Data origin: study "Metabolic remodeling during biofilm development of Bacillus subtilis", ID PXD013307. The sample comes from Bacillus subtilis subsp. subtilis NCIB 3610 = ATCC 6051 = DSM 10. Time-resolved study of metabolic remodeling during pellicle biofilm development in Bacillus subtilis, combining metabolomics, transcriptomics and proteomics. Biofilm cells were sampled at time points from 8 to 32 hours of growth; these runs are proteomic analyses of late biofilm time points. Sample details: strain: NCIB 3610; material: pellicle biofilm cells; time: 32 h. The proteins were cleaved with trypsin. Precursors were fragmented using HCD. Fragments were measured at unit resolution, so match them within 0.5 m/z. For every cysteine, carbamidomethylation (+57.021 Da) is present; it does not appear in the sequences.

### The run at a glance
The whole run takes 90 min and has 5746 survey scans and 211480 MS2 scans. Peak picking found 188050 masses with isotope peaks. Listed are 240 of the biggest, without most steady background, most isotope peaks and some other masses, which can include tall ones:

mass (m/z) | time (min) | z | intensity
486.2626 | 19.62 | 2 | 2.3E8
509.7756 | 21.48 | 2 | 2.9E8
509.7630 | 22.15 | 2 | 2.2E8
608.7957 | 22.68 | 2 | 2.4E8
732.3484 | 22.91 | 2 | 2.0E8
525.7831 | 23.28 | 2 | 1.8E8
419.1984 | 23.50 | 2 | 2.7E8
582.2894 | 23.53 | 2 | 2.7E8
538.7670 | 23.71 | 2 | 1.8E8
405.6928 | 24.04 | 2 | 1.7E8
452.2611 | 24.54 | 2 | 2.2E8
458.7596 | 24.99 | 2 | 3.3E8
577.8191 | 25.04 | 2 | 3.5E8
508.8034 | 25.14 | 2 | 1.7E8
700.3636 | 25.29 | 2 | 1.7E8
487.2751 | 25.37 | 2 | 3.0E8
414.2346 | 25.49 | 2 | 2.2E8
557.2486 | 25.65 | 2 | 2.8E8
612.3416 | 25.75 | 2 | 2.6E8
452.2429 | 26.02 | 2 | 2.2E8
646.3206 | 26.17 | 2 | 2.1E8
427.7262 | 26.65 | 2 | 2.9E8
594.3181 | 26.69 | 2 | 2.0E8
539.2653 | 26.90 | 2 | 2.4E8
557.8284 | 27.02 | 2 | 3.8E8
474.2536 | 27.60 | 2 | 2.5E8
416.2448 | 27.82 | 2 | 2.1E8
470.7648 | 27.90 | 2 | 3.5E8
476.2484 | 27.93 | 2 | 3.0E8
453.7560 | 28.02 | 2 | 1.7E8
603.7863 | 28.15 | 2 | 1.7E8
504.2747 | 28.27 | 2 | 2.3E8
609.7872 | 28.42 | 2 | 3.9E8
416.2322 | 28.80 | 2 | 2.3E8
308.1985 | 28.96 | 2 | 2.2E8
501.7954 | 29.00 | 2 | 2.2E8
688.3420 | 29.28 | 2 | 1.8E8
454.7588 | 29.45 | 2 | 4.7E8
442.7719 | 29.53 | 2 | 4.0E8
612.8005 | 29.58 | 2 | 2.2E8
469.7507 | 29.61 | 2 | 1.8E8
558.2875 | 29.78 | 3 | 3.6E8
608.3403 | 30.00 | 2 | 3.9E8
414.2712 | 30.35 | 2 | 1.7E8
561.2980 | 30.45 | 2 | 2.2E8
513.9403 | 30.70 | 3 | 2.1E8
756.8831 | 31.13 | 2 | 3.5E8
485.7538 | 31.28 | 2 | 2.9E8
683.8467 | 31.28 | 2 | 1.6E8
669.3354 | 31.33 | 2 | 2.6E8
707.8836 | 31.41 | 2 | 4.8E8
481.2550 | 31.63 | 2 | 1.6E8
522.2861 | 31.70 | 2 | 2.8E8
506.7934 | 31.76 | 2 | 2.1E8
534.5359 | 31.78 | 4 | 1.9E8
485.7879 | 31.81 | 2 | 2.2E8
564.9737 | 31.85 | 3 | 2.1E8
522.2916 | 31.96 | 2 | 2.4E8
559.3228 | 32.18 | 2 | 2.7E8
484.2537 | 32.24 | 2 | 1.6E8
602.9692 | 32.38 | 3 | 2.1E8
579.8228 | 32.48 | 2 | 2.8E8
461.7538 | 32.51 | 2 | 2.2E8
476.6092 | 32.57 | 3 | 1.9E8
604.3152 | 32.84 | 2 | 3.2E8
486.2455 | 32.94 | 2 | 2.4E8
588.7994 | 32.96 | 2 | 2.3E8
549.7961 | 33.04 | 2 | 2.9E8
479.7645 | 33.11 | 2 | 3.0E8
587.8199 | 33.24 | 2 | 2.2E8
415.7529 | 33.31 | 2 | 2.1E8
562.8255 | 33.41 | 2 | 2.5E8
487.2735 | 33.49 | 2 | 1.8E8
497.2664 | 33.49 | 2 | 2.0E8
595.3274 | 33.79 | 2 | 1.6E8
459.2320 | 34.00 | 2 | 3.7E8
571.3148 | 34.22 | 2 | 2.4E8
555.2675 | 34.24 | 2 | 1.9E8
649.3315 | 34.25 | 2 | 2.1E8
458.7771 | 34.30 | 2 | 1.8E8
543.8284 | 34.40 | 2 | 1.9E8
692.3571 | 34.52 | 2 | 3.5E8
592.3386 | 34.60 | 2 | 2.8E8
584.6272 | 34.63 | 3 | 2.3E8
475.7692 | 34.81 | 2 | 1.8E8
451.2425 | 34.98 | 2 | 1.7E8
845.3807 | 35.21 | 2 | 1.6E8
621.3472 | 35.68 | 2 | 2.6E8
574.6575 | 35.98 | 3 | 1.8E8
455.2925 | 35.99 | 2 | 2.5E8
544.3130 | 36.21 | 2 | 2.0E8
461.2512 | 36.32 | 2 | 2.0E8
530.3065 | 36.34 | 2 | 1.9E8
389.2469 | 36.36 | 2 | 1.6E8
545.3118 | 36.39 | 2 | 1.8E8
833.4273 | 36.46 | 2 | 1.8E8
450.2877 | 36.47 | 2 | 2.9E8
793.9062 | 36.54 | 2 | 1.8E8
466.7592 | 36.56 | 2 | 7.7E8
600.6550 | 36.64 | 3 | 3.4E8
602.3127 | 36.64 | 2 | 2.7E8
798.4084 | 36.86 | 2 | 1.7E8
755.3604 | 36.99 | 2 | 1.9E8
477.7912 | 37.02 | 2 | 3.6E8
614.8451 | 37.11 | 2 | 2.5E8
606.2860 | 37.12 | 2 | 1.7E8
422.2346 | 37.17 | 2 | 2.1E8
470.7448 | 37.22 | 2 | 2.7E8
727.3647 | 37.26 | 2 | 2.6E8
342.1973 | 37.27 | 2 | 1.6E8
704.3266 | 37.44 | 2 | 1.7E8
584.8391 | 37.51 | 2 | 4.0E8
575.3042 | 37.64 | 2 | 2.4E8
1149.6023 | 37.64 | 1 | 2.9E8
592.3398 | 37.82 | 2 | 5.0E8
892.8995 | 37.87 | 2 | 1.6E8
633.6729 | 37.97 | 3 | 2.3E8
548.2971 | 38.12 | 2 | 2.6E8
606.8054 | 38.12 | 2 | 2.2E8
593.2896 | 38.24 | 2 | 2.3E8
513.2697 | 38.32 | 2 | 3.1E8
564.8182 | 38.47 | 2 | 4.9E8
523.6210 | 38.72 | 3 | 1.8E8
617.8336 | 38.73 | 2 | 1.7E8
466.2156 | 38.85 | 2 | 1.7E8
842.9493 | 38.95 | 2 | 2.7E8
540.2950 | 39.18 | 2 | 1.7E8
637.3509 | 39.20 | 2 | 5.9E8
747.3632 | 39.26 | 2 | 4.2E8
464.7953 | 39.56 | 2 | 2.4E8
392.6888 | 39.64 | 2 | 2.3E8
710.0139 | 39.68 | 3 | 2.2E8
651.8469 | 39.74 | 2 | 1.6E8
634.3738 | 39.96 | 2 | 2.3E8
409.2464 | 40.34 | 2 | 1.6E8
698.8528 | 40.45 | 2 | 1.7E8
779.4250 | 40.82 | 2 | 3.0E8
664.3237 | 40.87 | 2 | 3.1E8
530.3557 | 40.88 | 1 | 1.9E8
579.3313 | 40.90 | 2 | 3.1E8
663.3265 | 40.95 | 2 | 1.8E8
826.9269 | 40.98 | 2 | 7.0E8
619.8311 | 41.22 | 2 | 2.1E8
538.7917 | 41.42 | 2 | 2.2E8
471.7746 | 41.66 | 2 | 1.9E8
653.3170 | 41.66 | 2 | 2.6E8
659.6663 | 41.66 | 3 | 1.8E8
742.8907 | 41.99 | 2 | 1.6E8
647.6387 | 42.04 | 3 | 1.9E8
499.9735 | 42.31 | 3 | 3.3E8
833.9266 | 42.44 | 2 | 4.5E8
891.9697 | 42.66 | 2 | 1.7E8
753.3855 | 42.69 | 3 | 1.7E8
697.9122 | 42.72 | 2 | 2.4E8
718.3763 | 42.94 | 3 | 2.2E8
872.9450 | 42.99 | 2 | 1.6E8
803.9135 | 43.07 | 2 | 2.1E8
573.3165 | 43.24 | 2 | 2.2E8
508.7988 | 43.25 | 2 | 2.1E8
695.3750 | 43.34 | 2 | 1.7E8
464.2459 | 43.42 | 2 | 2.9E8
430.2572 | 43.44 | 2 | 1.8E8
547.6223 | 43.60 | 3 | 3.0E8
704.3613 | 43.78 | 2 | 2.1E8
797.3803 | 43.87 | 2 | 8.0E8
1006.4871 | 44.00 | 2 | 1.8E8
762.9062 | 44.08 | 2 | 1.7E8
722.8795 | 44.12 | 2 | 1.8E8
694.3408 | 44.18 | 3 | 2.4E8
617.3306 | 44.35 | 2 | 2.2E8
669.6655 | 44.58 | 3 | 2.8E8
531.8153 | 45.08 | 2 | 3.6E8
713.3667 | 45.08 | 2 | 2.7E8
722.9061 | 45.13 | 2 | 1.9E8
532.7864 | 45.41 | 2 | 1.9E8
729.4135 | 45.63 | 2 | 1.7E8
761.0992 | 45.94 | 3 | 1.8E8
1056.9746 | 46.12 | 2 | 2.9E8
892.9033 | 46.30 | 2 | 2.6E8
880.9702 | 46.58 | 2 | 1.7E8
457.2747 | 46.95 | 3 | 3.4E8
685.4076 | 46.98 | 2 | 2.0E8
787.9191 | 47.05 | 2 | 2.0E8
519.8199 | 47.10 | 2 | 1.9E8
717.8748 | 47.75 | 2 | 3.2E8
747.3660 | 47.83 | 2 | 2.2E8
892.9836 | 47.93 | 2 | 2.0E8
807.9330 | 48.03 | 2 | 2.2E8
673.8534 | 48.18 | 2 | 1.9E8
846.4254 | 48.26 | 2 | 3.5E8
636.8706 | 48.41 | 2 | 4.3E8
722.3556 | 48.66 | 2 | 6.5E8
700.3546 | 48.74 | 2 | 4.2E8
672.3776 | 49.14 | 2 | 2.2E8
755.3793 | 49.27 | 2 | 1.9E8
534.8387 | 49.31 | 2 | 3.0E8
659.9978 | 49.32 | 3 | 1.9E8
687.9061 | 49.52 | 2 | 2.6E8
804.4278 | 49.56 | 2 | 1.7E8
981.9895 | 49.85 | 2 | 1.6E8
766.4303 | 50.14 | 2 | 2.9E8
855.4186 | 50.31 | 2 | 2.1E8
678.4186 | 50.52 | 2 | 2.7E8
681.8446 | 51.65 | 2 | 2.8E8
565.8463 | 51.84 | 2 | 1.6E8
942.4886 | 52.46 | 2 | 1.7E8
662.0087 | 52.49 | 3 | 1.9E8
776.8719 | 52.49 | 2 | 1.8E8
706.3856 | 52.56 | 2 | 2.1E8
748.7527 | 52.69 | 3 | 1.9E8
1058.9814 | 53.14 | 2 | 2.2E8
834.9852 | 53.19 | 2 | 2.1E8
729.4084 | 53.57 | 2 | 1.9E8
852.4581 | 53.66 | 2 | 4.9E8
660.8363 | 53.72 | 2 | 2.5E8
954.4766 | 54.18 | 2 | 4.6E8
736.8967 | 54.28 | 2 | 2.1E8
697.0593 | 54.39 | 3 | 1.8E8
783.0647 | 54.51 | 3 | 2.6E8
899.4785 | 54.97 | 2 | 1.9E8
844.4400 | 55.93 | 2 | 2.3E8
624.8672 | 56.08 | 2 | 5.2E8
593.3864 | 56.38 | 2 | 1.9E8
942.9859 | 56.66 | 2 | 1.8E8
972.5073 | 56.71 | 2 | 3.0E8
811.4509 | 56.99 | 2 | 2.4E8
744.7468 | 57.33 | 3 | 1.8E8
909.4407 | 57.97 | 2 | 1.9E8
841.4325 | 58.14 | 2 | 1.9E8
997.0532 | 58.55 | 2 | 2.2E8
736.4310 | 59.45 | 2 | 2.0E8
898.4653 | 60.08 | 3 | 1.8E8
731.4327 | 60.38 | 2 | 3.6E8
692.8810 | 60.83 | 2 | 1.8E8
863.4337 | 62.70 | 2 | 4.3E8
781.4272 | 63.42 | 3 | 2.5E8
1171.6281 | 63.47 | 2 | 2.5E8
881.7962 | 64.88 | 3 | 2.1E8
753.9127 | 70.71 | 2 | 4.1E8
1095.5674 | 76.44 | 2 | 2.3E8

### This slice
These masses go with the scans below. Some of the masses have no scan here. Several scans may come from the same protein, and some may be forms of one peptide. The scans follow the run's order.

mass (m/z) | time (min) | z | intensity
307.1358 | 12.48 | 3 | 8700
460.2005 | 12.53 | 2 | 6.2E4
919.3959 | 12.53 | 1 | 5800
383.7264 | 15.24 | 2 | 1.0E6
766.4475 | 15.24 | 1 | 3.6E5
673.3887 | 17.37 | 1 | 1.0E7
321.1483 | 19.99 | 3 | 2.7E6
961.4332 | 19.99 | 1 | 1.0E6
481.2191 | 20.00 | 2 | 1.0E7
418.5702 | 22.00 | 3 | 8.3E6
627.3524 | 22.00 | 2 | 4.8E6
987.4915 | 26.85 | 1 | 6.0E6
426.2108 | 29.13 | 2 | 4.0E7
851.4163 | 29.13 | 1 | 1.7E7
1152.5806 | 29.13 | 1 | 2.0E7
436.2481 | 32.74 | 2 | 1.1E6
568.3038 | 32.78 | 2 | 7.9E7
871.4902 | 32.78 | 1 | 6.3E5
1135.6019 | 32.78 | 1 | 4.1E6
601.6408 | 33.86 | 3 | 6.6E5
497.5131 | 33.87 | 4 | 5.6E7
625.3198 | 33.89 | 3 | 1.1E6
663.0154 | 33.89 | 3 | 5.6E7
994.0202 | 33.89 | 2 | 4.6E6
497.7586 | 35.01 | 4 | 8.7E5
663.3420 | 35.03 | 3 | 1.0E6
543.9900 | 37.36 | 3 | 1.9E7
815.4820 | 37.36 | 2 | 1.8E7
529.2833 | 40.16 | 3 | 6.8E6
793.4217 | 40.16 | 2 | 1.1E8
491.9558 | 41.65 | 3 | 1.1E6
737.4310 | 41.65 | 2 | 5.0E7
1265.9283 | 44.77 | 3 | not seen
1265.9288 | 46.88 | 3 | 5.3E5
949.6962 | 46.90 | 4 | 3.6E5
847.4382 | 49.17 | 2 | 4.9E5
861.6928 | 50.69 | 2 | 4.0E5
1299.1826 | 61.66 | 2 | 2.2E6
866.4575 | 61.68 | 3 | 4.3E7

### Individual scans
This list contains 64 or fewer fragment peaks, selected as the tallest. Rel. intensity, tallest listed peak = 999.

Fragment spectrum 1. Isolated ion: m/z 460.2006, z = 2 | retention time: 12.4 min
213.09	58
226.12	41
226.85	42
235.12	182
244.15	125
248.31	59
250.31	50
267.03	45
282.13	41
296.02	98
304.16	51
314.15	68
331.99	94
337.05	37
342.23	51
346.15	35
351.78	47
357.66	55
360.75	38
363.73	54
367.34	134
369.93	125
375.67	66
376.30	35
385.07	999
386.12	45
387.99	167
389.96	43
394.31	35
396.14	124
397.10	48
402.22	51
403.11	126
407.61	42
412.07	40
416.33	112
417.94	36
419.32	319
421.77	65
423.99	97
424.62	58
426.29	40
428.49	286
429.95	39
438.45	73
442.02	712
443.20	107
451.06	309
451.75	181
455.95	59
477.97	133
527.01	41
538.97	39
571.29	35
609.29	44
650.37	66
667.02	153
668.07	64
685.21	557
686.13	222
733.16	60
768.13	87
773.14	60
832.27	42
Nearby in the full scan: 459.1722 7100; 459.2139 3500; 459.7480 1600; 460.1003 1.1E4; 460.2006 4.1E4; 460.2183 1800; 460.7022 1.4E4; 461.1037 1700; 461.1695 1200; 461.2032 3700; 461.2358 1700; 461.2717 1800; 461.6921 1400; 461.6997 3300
Identified fragments: 385.07 y3, 442.02 y4, 571.29 y5, 685.21 y6, 832.27 y7, 235.12 b2, 477.97 b4, 773.14 b7, 331.99 b3-NH3, 451.06 precursor-H2O++, 386.12 y3 iso1, 443.20 y4 iso1, 686.13 y6 iso1
Candidate peptides:
1. SM(ox)NEGHTK: very strong

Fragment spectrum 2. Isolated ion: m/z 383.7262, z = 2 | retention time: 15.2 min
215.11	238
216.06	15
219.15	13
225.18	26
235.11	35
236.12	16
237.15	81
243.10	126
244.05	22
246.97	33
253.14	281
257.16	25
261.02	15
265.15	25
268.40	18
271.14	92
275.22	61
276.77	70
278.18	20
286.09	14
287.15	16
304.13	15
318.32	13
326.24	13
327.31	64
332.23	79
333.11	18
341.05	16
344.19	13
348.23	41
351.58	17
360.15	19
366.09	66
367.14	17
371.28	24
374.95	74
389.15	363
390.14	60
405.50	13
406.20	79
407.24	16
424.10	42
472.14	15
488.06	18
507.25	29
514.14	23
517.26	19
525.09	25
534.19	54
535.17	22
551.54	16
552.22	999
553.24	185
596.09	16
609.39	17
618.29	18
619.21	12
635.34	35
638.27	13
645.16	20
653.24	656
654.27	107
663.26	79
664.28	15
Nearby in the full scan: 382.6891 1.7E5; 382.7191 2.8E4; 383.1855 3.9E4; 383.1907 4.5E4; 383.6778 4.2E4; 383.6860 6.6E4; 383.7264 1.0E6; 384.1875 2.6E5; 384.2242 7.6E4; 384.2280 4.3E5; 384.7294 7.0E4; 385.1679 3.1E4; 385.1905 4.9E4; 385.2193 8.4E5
Identified fragments: 275.22 y2, 332.23 y3, 389.15 y4, 552.22 y5, 653.24 y6, 215.11 b2, 257.16 y2-H2O, 635.34 y6-H2O, 390.14 y4 iso1, 553.24 y5 iso1, 654.27 y6 iso1
Candidate peptides:
1. LTYGGKK: very strong

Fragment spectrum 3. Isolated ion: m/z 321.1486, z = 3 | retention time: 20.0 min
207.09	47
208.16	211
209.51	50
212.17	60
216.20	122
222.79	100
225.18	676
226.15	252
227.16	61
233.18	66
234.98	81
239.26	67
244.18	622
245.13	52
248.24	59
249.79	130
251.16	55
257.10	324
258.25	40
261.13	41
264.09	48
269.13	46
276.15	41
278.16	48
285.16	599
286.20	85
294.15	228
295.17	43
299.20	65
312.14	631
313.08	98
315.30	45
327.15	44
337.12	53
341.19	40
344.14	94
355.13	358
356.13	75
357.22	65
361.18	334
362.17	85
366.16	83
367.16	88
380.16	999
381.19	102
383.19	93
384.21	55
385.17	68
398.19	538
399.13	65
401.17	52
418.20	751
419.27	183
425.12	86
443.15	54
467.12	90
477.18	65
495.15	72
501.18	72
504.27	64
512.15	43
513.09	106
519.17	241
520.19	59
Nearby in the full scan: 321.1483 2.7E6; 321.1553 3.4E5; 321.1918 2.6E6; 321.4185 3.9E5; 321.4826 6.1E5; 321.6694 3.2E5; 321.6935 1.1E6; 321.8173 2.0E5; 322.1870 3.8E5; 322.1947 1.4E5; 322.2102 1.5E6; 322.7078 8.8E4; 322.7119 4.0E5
Identified fragments: 361.18 y2, 418.20 y3, 519.17 y4, 225.18 b2, 312.14 b3, 443.15 b4, 344.14 y2-NH3, 207.09 b2-H2O, 425.12 b4-H2O, 362.17 y2 iso1, 419.27 y3 iso1, 520.19 y4 iso1
Candidate peptides:
1. SHSMTGWR: very strong

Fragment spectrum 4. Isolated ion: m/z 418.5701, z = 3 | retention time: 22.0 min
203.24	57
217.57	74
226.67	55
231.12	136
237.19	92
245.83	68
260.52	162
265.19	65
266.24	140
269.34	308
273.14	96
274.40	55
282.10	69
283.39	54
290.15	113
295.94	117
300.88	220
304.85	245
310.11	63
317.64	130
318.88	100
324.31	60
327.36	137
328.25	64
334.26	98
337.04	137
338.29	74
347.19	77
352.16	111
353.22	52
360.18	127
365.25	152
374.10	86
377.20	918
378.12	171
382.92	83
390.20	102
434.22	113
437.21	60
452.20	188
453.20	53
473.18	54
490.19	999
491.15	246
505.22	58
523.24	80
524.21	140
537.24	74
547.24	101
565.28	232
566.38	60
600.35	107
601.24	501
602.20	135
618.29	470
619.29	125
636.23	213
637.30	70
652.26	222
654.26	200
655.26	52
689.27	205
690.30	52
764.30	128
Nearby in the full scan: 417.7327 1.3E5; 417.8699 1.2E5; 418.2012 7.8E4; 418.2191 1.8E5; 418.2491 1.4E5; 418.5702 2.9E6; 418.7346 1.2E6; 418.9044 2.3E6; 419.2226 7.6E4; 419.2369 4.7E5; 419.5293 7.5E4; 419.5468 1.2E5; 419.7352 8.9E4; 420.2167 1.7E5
Identified fragments: 290.15 y2, 377.20 y3, 490.19 y4, 618.29 y5, 689.27 y6, 266.24 b2, 365.25 b3, 452.20 b4, 226.67 b4++, 565.28 b5, 283.39 b5++, 636.23 b6, 764.30 b7, 382.92 b7++, 473.18 y4-NH3, 347.19 b3-H2O, 434.22 b4-H2O, 378.12 y3 iso1, 453.20 b4 iso1, 491.15 y4 iso1, 566.38 b5 iso1, 619.29 y5 iso1, 637.30 b6 iso1, 690.30 y6 iso1
Candidate peptides:
1. KHVSIAQLSDR: very strong

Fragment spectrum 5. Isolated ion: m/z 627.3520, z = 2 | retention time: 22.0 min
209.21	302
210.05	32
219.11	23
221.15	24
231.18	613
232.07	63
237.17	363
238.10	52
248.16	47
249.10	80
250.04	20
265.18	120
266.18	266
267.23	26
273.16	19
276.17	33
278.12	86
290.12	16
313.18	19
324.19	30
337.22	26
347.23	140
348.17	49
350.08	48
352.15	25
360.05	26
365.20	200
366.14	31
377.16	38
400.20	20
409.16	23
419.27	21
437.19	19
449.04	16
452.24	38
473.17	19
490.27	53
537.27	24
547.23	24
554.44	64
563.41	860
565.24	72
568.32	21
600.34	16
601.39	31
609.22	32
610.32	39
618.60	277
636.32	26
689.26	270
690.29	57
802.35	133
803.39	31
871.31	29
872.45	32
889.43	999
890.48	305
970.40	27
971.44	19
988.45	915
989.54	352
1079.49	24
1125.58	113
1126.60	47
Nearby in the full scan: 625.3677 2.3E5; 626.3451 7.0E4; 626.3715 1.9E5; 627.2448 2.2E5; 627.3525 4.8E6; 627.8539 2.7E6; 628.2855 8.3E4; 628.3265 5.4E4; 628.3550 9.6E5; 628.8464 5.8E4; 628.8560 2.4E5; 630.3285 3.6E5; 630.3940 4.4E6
The same neutral mass as scan 4, in a different charge state and at about the same time. The peaks in common include scan 4's b3, b4, b5, b6, y2, y3, y4 and y6.
Identified fragments: 290.12 y2, 377.16 y3, 490.27 y4, 689.26 y6, 802.35 y7, 889.43 y8, 988.45 y9, 1125.58 y10, 563.41 y10++, 266.18 b2, 365.20 b3, 452.24 b4, 565.24 b5, 636.32 b6, 1079.49 b10, 360.05 y3-NH3, 600.34 y5-H2O, 601.39 y5-NH3, 871.31 y8-H2O, 872.45 y8-NH3, 970.40 y9-H2O, 248.16 b2-H2O, 249.10 b2-NH3, 347.23 b3-H2O, 547.23 b5-H2O, 337.22 a3, 618.60 precursor-H2O++, 366.14 b3 iso1, 690.29 y6 iso1, 803.39 y7 iso1, 890.48 y8 iso1, 989.54 y9 iso1, 1126.60 y10 iso1
Candidate peptides:
1. KHVSIAQLSDR: very strong

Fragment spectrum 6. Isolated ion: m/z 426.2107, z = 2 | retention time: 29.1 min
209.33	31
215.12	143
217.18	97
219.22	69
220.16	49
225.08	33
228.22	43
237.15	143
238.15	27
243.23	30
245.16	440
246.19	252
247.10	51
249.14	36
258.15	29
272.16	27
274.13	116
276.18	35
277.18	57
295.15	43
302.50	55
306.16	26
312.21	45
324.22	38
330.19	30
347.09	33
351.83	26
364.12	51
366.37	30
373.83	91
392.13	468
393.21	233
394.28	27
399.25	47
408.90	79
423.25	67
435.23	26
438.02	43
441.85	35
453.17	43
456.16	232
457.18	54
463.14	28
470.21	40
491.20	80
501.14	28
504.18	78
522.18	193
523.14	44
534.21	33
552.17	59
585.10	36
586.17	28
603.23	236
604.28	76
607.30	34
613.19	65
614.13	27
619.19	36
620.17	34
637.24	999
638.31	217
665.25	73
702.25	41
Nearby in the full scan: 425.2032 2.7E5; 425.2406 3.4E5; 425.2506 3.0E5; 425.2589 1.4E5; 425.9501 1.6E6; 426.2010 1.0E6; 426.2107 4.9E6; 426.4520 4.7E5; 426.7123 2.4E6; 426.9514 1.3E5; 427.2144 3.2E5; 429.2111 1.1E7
Identified fragments: 246.19 y2, 393.21 y3, 522.18 y4, 637.24 y5, 215.12 b2, 330.19 b3, 394.28 y3 iso1, 523.14 y4 iso1, 638.31 y5 iso1
Candidate peptides:
1. DVDEFVK: strong

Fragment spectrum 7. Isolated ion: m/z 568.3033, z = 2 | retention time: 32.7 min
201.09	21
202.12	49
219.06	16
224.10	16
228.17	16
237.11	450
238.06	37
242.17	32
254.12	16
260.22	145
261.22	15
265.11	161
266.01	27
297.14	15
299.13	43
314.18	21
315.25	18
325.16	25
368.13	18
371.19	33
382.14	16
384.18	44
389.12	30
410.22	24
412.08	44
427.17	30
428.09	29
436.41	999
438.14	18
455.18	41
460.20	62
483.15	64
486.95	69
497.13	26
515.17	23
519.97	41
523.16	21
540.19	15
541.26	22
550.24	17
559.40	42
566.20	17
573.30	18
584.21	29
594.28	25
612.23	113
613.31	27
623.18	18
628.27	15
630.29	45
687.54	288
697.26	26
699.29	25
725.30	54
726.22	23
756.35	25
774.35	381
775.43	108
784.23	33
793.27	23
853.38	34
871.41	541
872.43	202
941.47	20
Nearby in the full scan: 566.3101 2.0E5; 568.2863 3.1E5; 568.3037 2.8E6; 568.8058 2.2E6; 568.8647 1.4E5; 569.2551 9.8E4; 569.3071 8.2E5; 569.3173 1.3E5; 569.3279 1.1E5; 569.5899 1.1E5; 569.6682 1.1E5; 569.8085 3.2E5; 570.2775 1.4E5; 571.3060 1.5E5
Identified fragments: 260.22 y2, 389.12 y3, 460.20 y4, 630.29 y6, 774.35 y8, 871.41 y9, 436.41 y9++, 265.11 b2, 242.17 y2-H2O, 371.19 y3-H2O, 612.23 y6-H2O, 756.35 y8-H2O, 853.38 y9-H2O, 237.11 a2, 775.43 y8 iso1, 872.43 y9 iso1
Candidate peptides:
1. YTPSGGLAELK: very strong

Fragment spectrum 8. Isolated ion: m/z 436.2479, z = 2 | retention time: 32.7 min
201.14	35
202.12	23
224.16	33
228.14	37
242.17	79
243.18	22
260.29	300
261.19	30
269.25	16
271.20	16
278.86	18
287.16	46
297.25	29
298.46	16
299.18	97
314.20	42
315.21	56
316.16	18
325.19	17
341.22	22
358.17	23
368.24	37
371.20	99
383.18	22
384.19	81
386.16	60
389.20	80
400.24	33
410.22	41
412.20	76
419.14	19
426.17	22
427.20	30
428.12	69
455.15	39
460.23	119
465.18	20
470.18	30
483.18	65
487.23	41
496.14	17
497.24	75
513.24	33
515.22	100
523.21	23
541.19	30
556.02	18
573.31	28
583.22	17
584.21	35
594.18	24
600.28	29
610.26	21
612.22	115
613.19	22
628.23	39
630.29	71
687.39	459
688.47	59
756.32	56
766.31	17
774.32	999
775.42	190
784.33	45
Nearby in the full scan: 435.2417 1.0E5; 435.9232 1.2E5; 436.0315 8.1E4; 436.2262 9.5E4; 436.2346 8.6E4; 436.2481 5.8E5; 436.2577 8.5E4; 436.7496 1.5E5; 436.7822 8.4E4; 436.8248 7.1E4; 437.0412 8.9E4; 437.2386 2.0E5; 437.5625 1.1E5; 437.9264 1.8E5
Relative to scan 7, the neutral mass is about 264.11 Da lighter. The two peak together, so the shorter may have broken off the longer in the ion source. Shared peaks include scan 7's y2, y3, y4, y6 and y8.
Identified fragments: 260.29 y2, 389.20 y3, 460.23 y4, 573.31 y5, 630.29 y6, 687.39 y7, 774.32 y8, 299.18 b4, 412.20 b5, 483.18 b6, 612.22 b7, 371.20 y3-H2O, 224.16 b3-H2O, 465.18 b6-H2O, 594.18 b7-H2O, 384.19 a5, 613.19 b7 iso1, 688.47 y7 iso1, 775.42 y8 iso1
Candidate peptides:
1. PSGGLAELK: very strong

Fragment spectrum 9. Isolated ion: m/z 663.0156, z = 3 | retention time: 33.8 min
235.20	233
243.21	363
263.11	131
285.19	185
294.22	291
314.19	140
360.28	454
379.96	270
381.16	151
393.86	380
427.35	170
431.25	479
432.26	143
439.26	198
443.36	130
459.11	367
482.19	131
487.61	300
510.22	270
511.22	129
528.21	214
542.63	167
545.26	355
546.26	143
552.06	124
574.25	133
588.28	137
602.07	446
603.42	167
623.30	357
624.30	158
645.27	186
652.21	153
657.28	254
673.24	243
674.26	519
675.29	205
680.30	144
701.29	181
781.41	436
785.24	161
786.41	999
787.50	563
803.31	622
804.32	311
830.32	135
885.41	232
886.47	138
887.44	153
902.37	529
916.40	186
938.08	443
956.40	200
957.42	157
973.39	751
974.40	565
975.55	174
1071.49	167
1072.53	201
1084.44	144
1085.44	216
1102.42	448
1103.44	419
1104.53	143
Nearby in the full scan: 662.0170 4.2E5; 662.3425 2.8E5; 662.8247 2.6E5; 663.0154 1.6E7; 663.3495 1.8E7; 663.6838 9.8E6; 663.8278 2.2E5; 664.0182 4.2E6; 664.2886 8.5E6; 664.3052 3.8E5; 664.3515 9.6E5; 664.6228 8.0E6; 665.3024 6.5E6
Identified fragments: 294.22 y2, 431.25 y3, 545.26 y4, 674.26 y5, 803.31 y6, 916.40 y7, 973.39 y8, 1102.42 y9, 552.06 y9++, 902.37 y16++, 427.35 b5, 623.30 b7, 786.41 b8, 393.86 b8++, 885.41 b9, 443.36 b9++, 1071.49 b11, 528.21 y4-NH3, 956.40 y8-NH3, 1084.44 y9-H2O, 1085.44 y9-NH3, 432.26 y3 iso1, 546.26 y4 iso1, 624.30 b7 iso1, 675.29 y5 iso1, 787.50 b8 iso1, 804.32 y6 iso1, 886.47 b9 iso1, 974.40 y8 iso1
Candidate peptides:
1. LAGGKPVYVEGLEENHFK: very strong

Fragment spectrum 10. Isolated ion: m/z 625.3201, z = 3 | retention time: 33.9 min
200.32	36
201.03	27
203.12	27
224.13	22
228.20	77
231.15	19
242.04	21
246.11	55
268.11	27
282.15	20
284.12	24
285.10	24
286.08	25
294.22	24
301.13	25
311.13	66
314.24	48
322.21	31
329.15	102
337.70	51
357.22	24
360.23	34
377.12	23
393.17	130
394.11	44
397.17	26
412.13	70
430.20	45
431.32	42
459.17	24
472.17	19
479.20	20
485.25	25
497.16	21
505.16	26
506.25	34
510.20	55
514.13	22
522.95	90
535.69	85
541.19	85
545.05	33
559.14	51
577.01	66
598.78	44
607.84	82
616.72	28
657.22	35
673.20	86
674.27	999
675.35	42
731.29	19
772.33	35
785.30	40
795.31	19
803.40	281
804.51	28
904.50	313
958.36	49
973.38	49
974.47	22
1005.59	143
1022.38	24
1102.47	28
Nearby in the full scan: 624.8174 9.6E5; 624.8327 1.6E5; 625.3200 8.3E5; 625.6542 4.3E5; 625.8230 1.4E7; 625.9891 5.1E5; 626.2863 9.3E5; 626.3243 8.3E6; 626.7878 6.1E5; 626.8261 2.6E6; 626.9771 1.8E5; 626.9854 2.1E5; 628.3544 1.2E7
Relative to scan 9, the neutral mass is about 113.09 Da lighter. Recurring here: that scan's y2, y5, y6, y8 and y9. Moved by the same mass: that scan's b5 to 314.24 (b4 here), b7 to 510.20 (b6 here), b8 to 673.20 (b7 here), b9 to 772.33 (b8 here), b11 to 958.36 (b10 here).
Identified fragments: 294.22 y2, 674.27 y5, 803.40 y6, 973.38 y8, 1102.47 y9, 314.24 b4, 510.20 b6, 673.20 b7, 772.33 b8, 958.36 b10, 785.30 y6-H2O, 393.17 b5-H2O, 675.35 y5 iso1, 804.51 y6 iso1, 974.47 y8 iso1
Candidate peptides:
1. AGGKPVYVEGLEENHFK: very strong

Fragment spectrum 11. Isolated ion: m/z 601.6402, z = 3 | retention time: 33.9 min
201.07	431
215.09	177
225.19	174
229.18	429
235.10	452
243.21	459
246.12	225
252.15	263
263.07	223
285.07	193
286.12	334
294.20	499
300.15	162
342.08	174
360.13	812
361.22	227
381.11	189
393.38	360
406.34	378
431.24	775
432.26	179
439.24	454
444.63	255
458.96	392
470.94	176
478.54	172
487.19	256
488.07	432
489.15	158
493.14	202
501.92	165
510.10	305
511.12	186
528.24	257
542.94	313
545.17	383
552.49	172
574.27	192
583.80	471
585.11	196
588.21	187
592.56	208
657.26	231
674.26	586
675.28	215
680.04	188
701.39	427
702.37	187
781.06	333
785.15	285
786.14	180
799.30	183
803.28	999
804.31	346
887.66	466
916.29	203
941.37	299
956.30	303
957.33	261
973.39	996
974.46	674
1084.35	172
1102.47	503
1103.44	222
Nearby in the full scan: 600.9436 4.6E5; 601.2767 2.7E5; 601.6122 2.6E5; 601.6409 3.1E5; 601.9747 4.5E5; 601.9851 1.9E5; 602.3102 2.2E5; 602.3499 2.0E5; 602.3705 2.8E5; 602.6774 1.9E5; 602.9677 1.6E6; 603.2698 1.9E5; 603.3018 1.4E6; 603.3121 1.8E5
Relative to scan 10, the neutral mass is about 71.04 Da lighter. The peaks in common include scan 10's y2, y5, y6, y8 and y9. Shifted by that mass: that scan's b4 to 243.21 (b3 here), b6 to 439.24 (b5 here), b8 to 701.39 (b7 here).
Identified fragments: 294.20 y2, 431.24 y3, 545.17 y4, 674.26 y5, 803.28 y6, 916.29 y7, 973.39 y8, 487.19 y8++, 1102.47 y9, 781.06 y13++, 243.21 b3, 439.24 b5, 701.39 b7, 444.63 b9++, 528.24 y4-NH3, 657.26 y5-NH3, 225.19 b3-H2O, 215.09 a3, 574.27 a6, 432.26 y3 iso1, 675.28 y5 iso1, 702.37 b7 iso1, 804.31 y6 iso1, 974.46 y8 iso1, 1103.44 y9 iso1
Candidate peptides:
1. GGKPVYVEGLEENHFK: very strong

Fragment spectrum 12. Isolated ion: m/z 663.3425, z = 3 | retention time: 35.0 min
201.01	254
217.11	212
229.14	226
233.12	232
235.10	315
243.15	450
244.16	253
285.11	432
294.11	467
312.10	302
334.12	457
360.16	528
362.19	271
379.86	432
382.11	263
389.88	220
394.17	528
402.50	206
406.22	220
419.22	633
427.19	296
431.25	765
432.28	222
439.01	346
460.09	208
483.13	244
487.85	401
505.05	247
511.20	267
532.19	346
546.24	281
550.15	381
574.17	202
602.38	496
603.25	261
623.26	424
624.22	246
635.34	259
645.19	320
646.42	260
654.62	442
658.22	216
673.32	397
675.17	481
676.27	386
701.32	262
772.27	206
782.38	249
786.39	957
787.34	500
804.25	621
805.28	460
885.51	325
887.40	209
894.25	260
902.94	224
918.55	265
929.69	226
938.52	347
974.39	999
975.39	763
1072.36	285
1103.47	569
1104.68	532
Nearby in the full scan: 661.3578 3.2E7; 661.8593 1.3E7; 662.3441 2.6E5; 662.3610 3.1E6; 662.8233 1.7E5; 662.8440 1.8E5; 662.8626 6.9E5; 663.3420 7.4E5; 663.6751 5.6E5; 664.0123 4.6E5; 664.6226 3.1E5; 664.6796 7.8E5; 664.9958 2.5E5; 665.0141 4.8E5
Relative to scan 9, the neutral mass is about 0.98 Da heavier. Shared peaks include scan 9's b5, b7, b8, b9, y2 and y3.
Identified fragments: 294.11 y2, 431.25 y3, 546.24 y4, 675.17 y5, 804.25 y6, 974.39 y8, 487.85 y8++, 1103.47 y9, 902.94 y16++, 427.19 b5, 623.26 b7, 312.10 b7++, 786.39 b8, 885.51 b9, 658.22 y5-NH3, 772.27 y13-H2O++, 432.28 y3 iso1, 787.34 b8 iso1, 975.39 y8 iso1
Candidate peptides:
1. LAGGKPVYVEGLEEN(deam)HFK: strong

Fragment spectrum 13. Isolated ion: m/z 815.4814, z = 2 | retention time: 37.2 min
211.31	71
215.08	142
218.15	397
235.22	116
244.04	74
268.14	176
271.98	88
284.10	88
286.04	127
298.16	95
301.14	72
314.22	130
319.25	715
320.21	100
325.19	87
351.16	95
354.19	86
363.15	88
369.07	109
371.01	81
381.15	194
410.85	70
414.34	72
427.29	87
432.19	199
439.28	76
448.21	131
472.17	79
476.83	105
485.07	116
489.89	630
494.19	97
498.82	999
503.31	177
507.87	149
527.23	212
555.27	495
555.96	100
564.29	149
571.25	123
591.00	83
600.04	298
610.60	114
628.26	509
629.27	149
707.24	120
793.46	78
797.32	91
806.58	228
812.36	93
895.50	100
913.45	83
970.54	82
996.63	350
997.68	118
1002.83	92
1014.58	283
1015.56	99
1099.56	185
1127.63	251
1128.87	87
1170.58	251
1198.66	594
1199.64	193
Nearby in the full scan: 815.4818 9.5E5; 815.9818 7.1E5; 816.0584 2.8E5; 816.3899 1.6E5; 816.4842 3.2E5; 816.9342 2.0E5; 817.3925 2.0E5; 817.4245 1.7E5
Identified fragments: 218.15 y2, 319.25 y3, 432.19 y4, 503.31 y5, 527.23 b5, 628.26 b6, 812.36 b8, 913.45 b9, 1014.58 b10, 507.87 b10++, 1127.63 b11, 1198.66 b12, 301.14 y3-H2O, 325.19 b3-H2O, 895.50 b9-H2O, 996.63 b10-H2O, 600.04 b12++ or y12-H2O++, 806.58 precursor-H2O++, 629.27 b6 iso1, 997.68 b10-H2O iso1, 1015.56 b10 iso1
Candidate peptides:
1. RVSALTPSTTLAITAK: very strong

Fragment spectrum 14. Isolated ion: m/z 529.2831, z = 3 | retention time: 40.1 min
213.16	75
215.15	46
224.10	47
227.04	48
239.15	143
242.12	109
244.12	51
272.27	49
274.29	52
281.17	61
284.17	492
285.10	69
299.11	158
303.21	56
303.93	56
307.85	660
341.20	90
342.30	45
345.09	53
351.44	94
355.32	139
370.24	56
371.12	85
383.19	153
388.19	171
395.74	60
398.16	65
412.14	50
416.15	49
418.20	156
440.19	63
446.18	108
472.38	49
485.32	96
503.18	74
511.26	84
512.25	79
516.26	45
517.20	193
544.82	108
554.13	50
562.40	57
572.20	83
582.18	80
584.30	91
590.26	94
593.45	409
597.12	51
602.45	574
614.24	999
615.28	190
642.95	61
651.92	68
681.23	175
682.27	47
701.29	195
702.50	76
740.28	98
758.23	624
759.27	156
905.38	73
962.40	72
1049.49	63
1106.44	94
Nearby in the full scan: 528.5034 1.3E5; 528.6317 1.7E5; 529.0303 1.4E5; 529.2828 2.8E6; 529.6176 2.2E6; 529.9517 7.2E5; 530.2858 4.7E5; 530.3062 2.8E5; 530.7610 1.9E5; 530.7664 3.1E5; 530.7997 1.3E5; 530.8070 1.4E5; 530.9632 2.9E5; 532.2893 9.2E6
Identified fragments: 388.19 y3, 517.20 y4, 614.24 y5, 307.85 y5++, 701.29 y6, 758.23 y7, 905.38 y8, 962.40 y9, 1049.49 y10, 1106.44 y11, 602.45 y12++, 651.92 y13++, 284.17 b3, 383.19 b4, 681.23 b8, 341.20 b8++, 370.24 y3-H2O, 371.12 y3-NH3, 740.28 y7-H2O, 544.82 y11-H2O++, 593.45 y12-H2O++, 615.28 y5 iso1, 682.27 b8 iso1, 759.27 y7 iso1
Candidate peptides:
1. VAIVPGSGFGSPENVR: very strong

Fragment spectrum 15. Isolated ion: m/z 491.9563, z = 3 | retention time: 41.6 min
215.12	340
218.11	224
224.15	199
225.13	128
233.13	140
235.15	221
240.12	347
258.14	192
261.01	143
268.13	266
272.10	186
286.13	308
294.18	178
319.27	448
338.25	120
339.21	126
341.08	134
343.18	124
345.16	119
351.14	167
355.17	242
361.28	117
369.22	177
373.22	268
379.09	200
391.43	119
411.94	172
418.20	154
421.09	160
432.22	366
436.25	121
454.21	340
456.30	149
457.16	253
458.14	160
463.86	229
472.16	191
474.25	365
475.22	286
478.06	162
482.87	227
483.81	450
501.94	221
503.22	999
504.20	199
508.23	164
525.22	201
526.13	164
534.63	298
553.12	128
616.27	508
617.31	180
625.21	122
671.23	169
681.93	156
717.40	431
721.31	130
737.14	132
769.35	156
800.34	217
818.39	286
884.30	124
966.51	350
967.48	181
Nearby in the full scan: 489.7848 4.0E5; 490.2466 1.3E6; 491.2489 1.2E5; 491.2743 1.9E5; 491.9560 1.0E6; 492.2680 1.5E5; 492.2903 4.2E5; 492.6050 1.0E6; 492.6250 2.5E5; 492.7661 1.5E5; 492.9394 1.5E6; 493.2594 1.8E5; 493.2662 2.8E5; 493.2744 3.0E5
Compared with scan 13, the neutral mass is about 156.10 Da lighter. The peaks in common include that scan's y2, y3, y4 and y5. Moved by the same mass: scan 13's b6 to 472.16 (b5 here).
Identified fragments: 218.11 y2, 319.27 y3, 432.22 y4, 503.22 y5, 616.27 y6, 717.40 y7, 818.39 y8, 501.94 y10++, 258.14 b3, 472.16 b5, 379.09 b8++, 240.12 b3-H2O, 454.21 b5-H2O, 343.18 a4, 504.20 y5 iso1, 617.31 y6 iso1
Candidate peptides:
1. VSALTPSTTLAITAK: very strong

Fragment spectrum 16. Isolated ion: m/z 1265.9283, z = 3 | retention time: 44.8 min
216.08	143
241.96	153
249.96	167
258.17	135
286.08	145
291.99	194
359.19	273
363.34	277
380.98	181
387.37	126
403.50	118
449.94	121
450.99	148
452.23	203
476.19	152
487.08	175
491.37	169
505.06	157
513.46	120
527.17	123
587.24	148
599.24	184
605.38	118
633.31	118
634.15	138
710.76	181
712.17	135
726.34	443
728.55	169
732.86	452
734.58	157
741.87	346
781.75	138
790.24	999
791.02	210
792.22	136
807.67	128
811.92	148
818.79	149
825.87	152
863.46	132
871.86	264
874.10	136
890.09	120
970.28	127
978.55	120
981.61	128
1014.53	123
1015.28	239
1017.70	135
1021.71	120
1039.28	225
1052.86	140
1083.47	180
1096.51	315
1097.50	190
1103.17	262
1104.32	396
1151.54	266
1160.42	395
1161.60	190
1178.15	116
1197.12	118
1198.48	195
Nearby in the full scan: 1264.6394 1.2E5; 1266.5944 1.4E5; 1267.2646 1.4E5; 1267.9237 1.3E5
Identified fragments: 450.99 y3, 790.24 y6, 1160.42 y10, 1014.53 b10, 1052.86 b21++, 286.08 b3-H2O, 1198.48 b12-NH3 or y34+++, 1161.60 y10 iso1
Candidate peptides:
1. AMTNLASHSTSNPTSIAQYGAIAAYNGPSEPLEEM(ox)R: weak

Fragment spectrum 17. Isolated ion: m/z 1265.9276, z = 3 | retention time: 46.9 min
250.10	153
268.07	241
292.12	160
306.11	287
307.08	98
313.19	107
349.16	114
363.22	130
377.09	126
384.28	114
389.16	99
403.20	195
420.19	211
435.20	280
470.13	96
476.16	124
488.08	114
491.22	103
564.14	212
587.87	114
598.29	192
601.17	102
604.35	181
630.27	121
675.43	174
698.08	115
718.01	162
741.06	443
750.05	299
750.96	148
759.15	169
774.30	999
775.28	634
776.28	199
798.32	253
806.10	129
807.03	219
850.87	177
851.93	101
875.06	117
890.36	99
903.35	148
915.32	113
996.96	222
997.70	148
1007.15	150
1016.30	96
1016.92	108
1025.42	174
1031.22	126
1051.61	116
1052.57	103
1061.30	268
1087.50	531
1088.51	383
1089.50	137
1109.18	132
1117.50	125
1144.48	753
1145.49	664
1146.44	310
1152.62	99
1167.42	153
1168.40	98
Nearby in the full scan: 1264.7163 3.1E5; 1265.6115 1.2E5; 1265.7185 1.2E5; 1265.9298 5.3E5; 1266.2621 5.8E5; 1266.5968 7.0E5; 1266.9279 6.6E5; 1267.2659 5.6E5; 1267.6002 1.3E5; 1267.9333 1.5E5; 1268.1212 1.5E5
Identified fragments: 306.11 y2, 435.20 y3, 564.14 y4, 774.30 y6, 903.35 y7, 1087.50 y9, 1144.48 y10, 1117.50 b11, 850.87 b17++, 1152.62 b23++, 601.17 b6-NH3, 1051.61 b21-H2O++, 292.12 a3, 775.28 y6 iso1, 1088.51 y9 iso1, 1145.49 y10 iso1
Candidate peptides:
1. AM(ox)TNLASHSTSNPTSIAQYGAIAAYNGPSEPLEEMR: strong

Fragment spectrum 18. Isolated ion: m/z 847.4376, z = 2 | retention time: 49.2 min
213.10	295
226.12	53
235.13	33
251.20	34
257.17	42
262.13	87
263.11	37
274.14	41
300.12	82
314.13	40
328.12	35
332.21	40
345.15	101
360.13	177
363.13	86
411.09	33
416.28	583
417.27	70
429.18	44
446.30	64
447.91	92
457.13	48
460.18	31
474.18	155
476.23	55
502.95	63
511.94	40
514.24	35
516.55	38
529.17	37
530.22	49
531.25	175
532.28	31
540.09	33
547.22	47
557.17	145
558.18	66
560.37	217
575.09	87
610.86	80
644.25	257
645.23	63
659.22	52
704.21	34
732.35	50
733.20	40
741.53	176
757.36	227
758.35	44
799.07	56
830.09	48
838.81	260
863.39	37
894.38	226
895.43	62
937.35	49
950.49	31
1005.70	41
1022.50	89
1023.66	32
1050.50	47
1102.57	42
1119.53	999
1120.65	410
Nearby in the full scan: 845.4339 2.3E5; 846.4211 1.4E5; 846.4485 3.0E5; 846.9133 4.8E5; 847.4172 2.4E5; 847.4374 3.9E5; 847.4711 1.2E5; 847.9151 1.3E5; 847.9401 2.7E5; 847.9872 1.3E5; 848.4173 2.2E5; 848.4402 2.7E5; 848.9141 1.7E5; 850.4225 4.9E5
Identified fragments: 274.14 y2, 345.15 y3, 416.28 y4, 531.25 y5, 644.25 y6, 757.36 y7, 894.38 y8, 447.91 y8++, 1022.50 y9, 1119.53 y10, 560.37 y10++, 610.86 y11++, 741.53 y13++, 213.10 b2, 360.13 b3, 474.18 b4, 575.09 b5, 937.35 b8, 1050.50 b9, 257.17 y2-NH3, 328.12 y3-NH3, 514.24 y5-NH3, 1102.57 y10-NH3, 457.13 b4-NH3, 557.17 b5-H2O, 332.21 a3, 547.22 a5, 417.27 y4 iso1, 532.28 y5 iso1, 645.23 y6 iso1, 758.35 y7 iso1, 895.43 y8 iso1, 1023.66 y9 iso1, 1120.65 y10 iso1
Candidate peptides:
1. PDFNTPQHIIDAAVR: very strong

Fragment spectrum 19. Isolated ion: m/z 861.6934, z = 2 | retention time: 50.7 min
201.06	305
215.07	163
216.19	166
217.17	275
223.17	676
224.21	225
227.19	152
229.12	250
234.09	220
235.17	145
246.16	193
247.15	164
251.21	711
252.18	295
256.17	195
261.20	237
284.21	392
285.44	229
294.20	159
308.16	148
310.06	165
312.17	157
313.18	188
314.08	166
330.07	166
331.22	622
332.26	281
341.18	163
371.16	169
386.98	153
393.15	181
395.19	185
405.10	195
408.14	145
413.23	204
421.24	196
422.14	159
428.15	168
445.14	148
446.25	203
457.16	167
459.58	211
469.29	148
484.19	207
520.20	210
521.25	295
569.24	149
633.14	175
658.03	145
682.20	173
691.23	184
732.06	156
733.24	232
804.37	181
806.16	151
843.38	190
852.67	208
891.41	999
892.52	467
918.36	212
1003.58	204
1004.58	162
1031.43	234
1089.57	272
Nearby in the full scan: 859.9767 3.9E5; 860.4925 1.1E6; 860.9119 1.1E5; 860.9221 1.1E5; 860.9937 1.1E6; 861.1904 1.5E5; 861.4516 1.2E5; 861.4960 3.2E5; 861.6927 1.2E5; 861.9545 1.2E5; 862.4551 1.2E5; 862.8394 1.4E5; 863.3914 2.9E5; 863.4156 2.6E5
Identified fragments: no assignments
Candidate peptides: not identified

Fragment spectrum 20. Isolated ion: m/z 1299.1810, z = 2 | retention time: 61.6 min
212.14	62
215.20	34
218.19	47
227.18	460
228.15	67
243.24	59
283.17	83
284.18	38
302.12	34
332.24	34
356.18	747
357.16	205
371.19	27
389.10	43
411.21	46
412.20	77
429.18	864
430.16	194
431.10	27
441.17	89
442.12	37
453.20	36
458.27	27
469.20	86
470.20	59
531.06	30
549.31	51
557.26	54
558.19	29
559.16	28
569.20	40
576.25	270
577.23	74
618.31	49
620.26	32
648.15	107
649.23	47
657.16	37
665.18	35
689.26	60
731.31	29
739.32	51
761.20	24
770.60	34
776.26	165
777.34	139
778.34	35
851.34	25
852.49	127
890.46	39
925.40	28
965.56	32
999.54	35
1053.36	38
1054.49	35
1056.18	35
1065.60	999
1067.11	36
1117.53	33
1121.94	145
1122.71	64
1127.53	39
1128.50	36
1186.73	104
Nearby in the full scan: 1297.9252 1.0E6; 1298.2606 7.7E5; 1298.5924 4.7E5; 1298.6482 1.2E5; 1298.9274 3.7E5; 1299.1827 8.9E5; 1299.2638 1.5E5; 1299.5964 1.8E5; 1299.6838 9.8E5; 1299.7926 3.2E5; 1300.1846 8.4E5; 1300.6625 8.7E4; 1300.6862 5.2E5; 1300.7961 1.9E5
Identified fragments: 218.19 y2, 332.24 y3, 429.18 y4, 576.25 y5, 689.26 y6, 852.49 y7, 1127.53 y10, 1121.94 y20++, 227.18 b2, 356.18 b3, 469.20 b4, 411.21 y4-H2O, 412.20 y4-NH3, 441.17 a4, 357.16 b3 iso1, 430.16 y4 iso1, 577.23 y5 iso1
Candidate peptides:
1. LIEIPGFSCVKPEGAFYLFPNAK: very strong

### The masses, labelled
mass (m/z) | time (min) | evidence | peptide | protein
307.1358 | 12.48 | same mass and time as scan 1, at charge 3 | SM(ox)NEGHTK | aspB
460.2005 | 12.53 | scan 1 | SM(ox)NEGHTK | aspB
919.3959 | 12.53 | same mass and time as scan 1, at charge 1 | SM(ox)NEGHTK | aspB
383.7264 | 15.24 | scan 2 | LTYGGKK | aspB
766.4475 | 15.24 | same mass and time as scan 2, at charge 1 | LTYGGKK | aspB
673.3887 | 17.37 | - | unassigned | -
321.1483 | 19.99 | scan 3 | SHSMTGWR | aspB (or a close relative)
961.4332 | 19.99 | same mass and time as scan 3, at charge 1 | SHSMTGWR | aspB (or a close relative)
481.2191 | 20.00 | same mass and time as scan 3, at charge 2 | SHSMTGWR | aspB (or a close relative)
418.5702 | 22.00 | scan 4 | KHVSIAQLSDR | aspB
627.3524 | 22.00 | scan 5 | KHVSIAQLSDR | aspB
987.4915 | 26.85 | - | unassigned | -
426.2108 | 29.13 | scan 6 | DVDEFVK | aspB
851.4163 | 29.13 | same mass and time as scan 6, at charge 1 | DVDEFVK | aspB
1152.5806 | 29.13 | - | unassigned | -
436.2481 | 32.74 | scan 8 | PSGGLAELK | aspB
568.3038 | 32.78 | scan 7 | YTPSGGLAELK | aspB
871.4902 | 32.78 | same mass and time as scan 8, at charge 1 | PSGGLAELK | aspB
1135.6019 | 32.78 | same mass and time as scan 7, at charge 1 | YTPSGGLAELK | aspB
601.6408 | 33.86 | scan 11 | GGKPVYVEGLEENHFK | aspB
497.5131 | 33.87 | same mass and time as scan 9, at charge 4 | LAGGKPVYVEGLEENHFK | aspB
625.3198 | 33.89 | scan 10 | AGGKPVYVEGLEENHFK | aspB
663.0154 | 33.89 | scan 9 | LAGGKPVYVEGLEENHFK | aspB
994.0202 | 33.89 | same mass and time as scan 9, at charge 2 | LAGGKPVYVEGLEENHFK | aspB
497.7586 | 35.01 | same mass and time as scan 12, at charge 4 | LAGGKPVYVEGLEEN(deam)HFK | aspB
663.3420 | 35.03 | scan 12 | LAGGKPVYVEGLEEN(deam)HFK | aspB
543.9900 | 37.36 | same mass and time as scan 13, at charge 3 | RVSALTPSTTLAITAK | aspB
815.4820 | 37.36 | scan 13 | RVSALTPSTTLAITAK | aspB
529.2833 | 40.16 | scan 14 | VAIVPGSGFGSPENVR | aspB
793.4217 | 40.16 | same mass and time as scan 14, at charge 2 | VAIVPGSGFGSPENVR | aspB
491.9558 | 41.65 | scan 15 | VSALTPSTTLAITAK | aspB
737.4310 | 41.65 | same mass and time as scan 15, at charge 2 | VSALTPSTTLAITAK | aspB
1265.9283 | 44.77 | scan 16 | AMTNLASHSTSNPTSIAQYGAIAAYNGPSEPLEEM(ox)R (uncertain) | aspB, if the peptide is right
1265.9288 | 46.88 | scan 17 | AM(ox)TNLASHSTSNPTSIAQYGAIAAYNGPSEPLEEMR | aspB
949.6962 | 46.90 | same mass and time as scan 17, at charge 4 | AM(ox)TNLASHSTSNPTSIAQYGAIAAYNGPSEPLEEMR | aspB
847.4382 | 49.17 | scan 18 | PDFNTPQHIIDAAVR | aspB
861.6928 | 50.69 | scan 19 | unassigned | -
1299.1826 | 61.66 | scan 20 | LIEIPGFSCVKPEGAFYLFPNAK | aspB
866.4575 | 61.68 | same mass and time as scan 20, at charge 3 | LIEIPGFSCVKPEGAFYLFPNAK | aspB

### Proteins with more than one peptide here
- Scans 1, 2, 3, 4, 5, 6, 7, 8, 9, 10, 11, 12, 13, 14, 15, 17, 18 and 20: 16 peptides of Aspartate aminotransferase (aspB, P53001). These scans cover residues 6-21, 40-73, 133-150, 208-224, 238-245, 258-293, 307-329, 339-345 and 353-368 of its 393 residues. 1 of the peptides could also come from a close relative. Scan 16 may belong here too.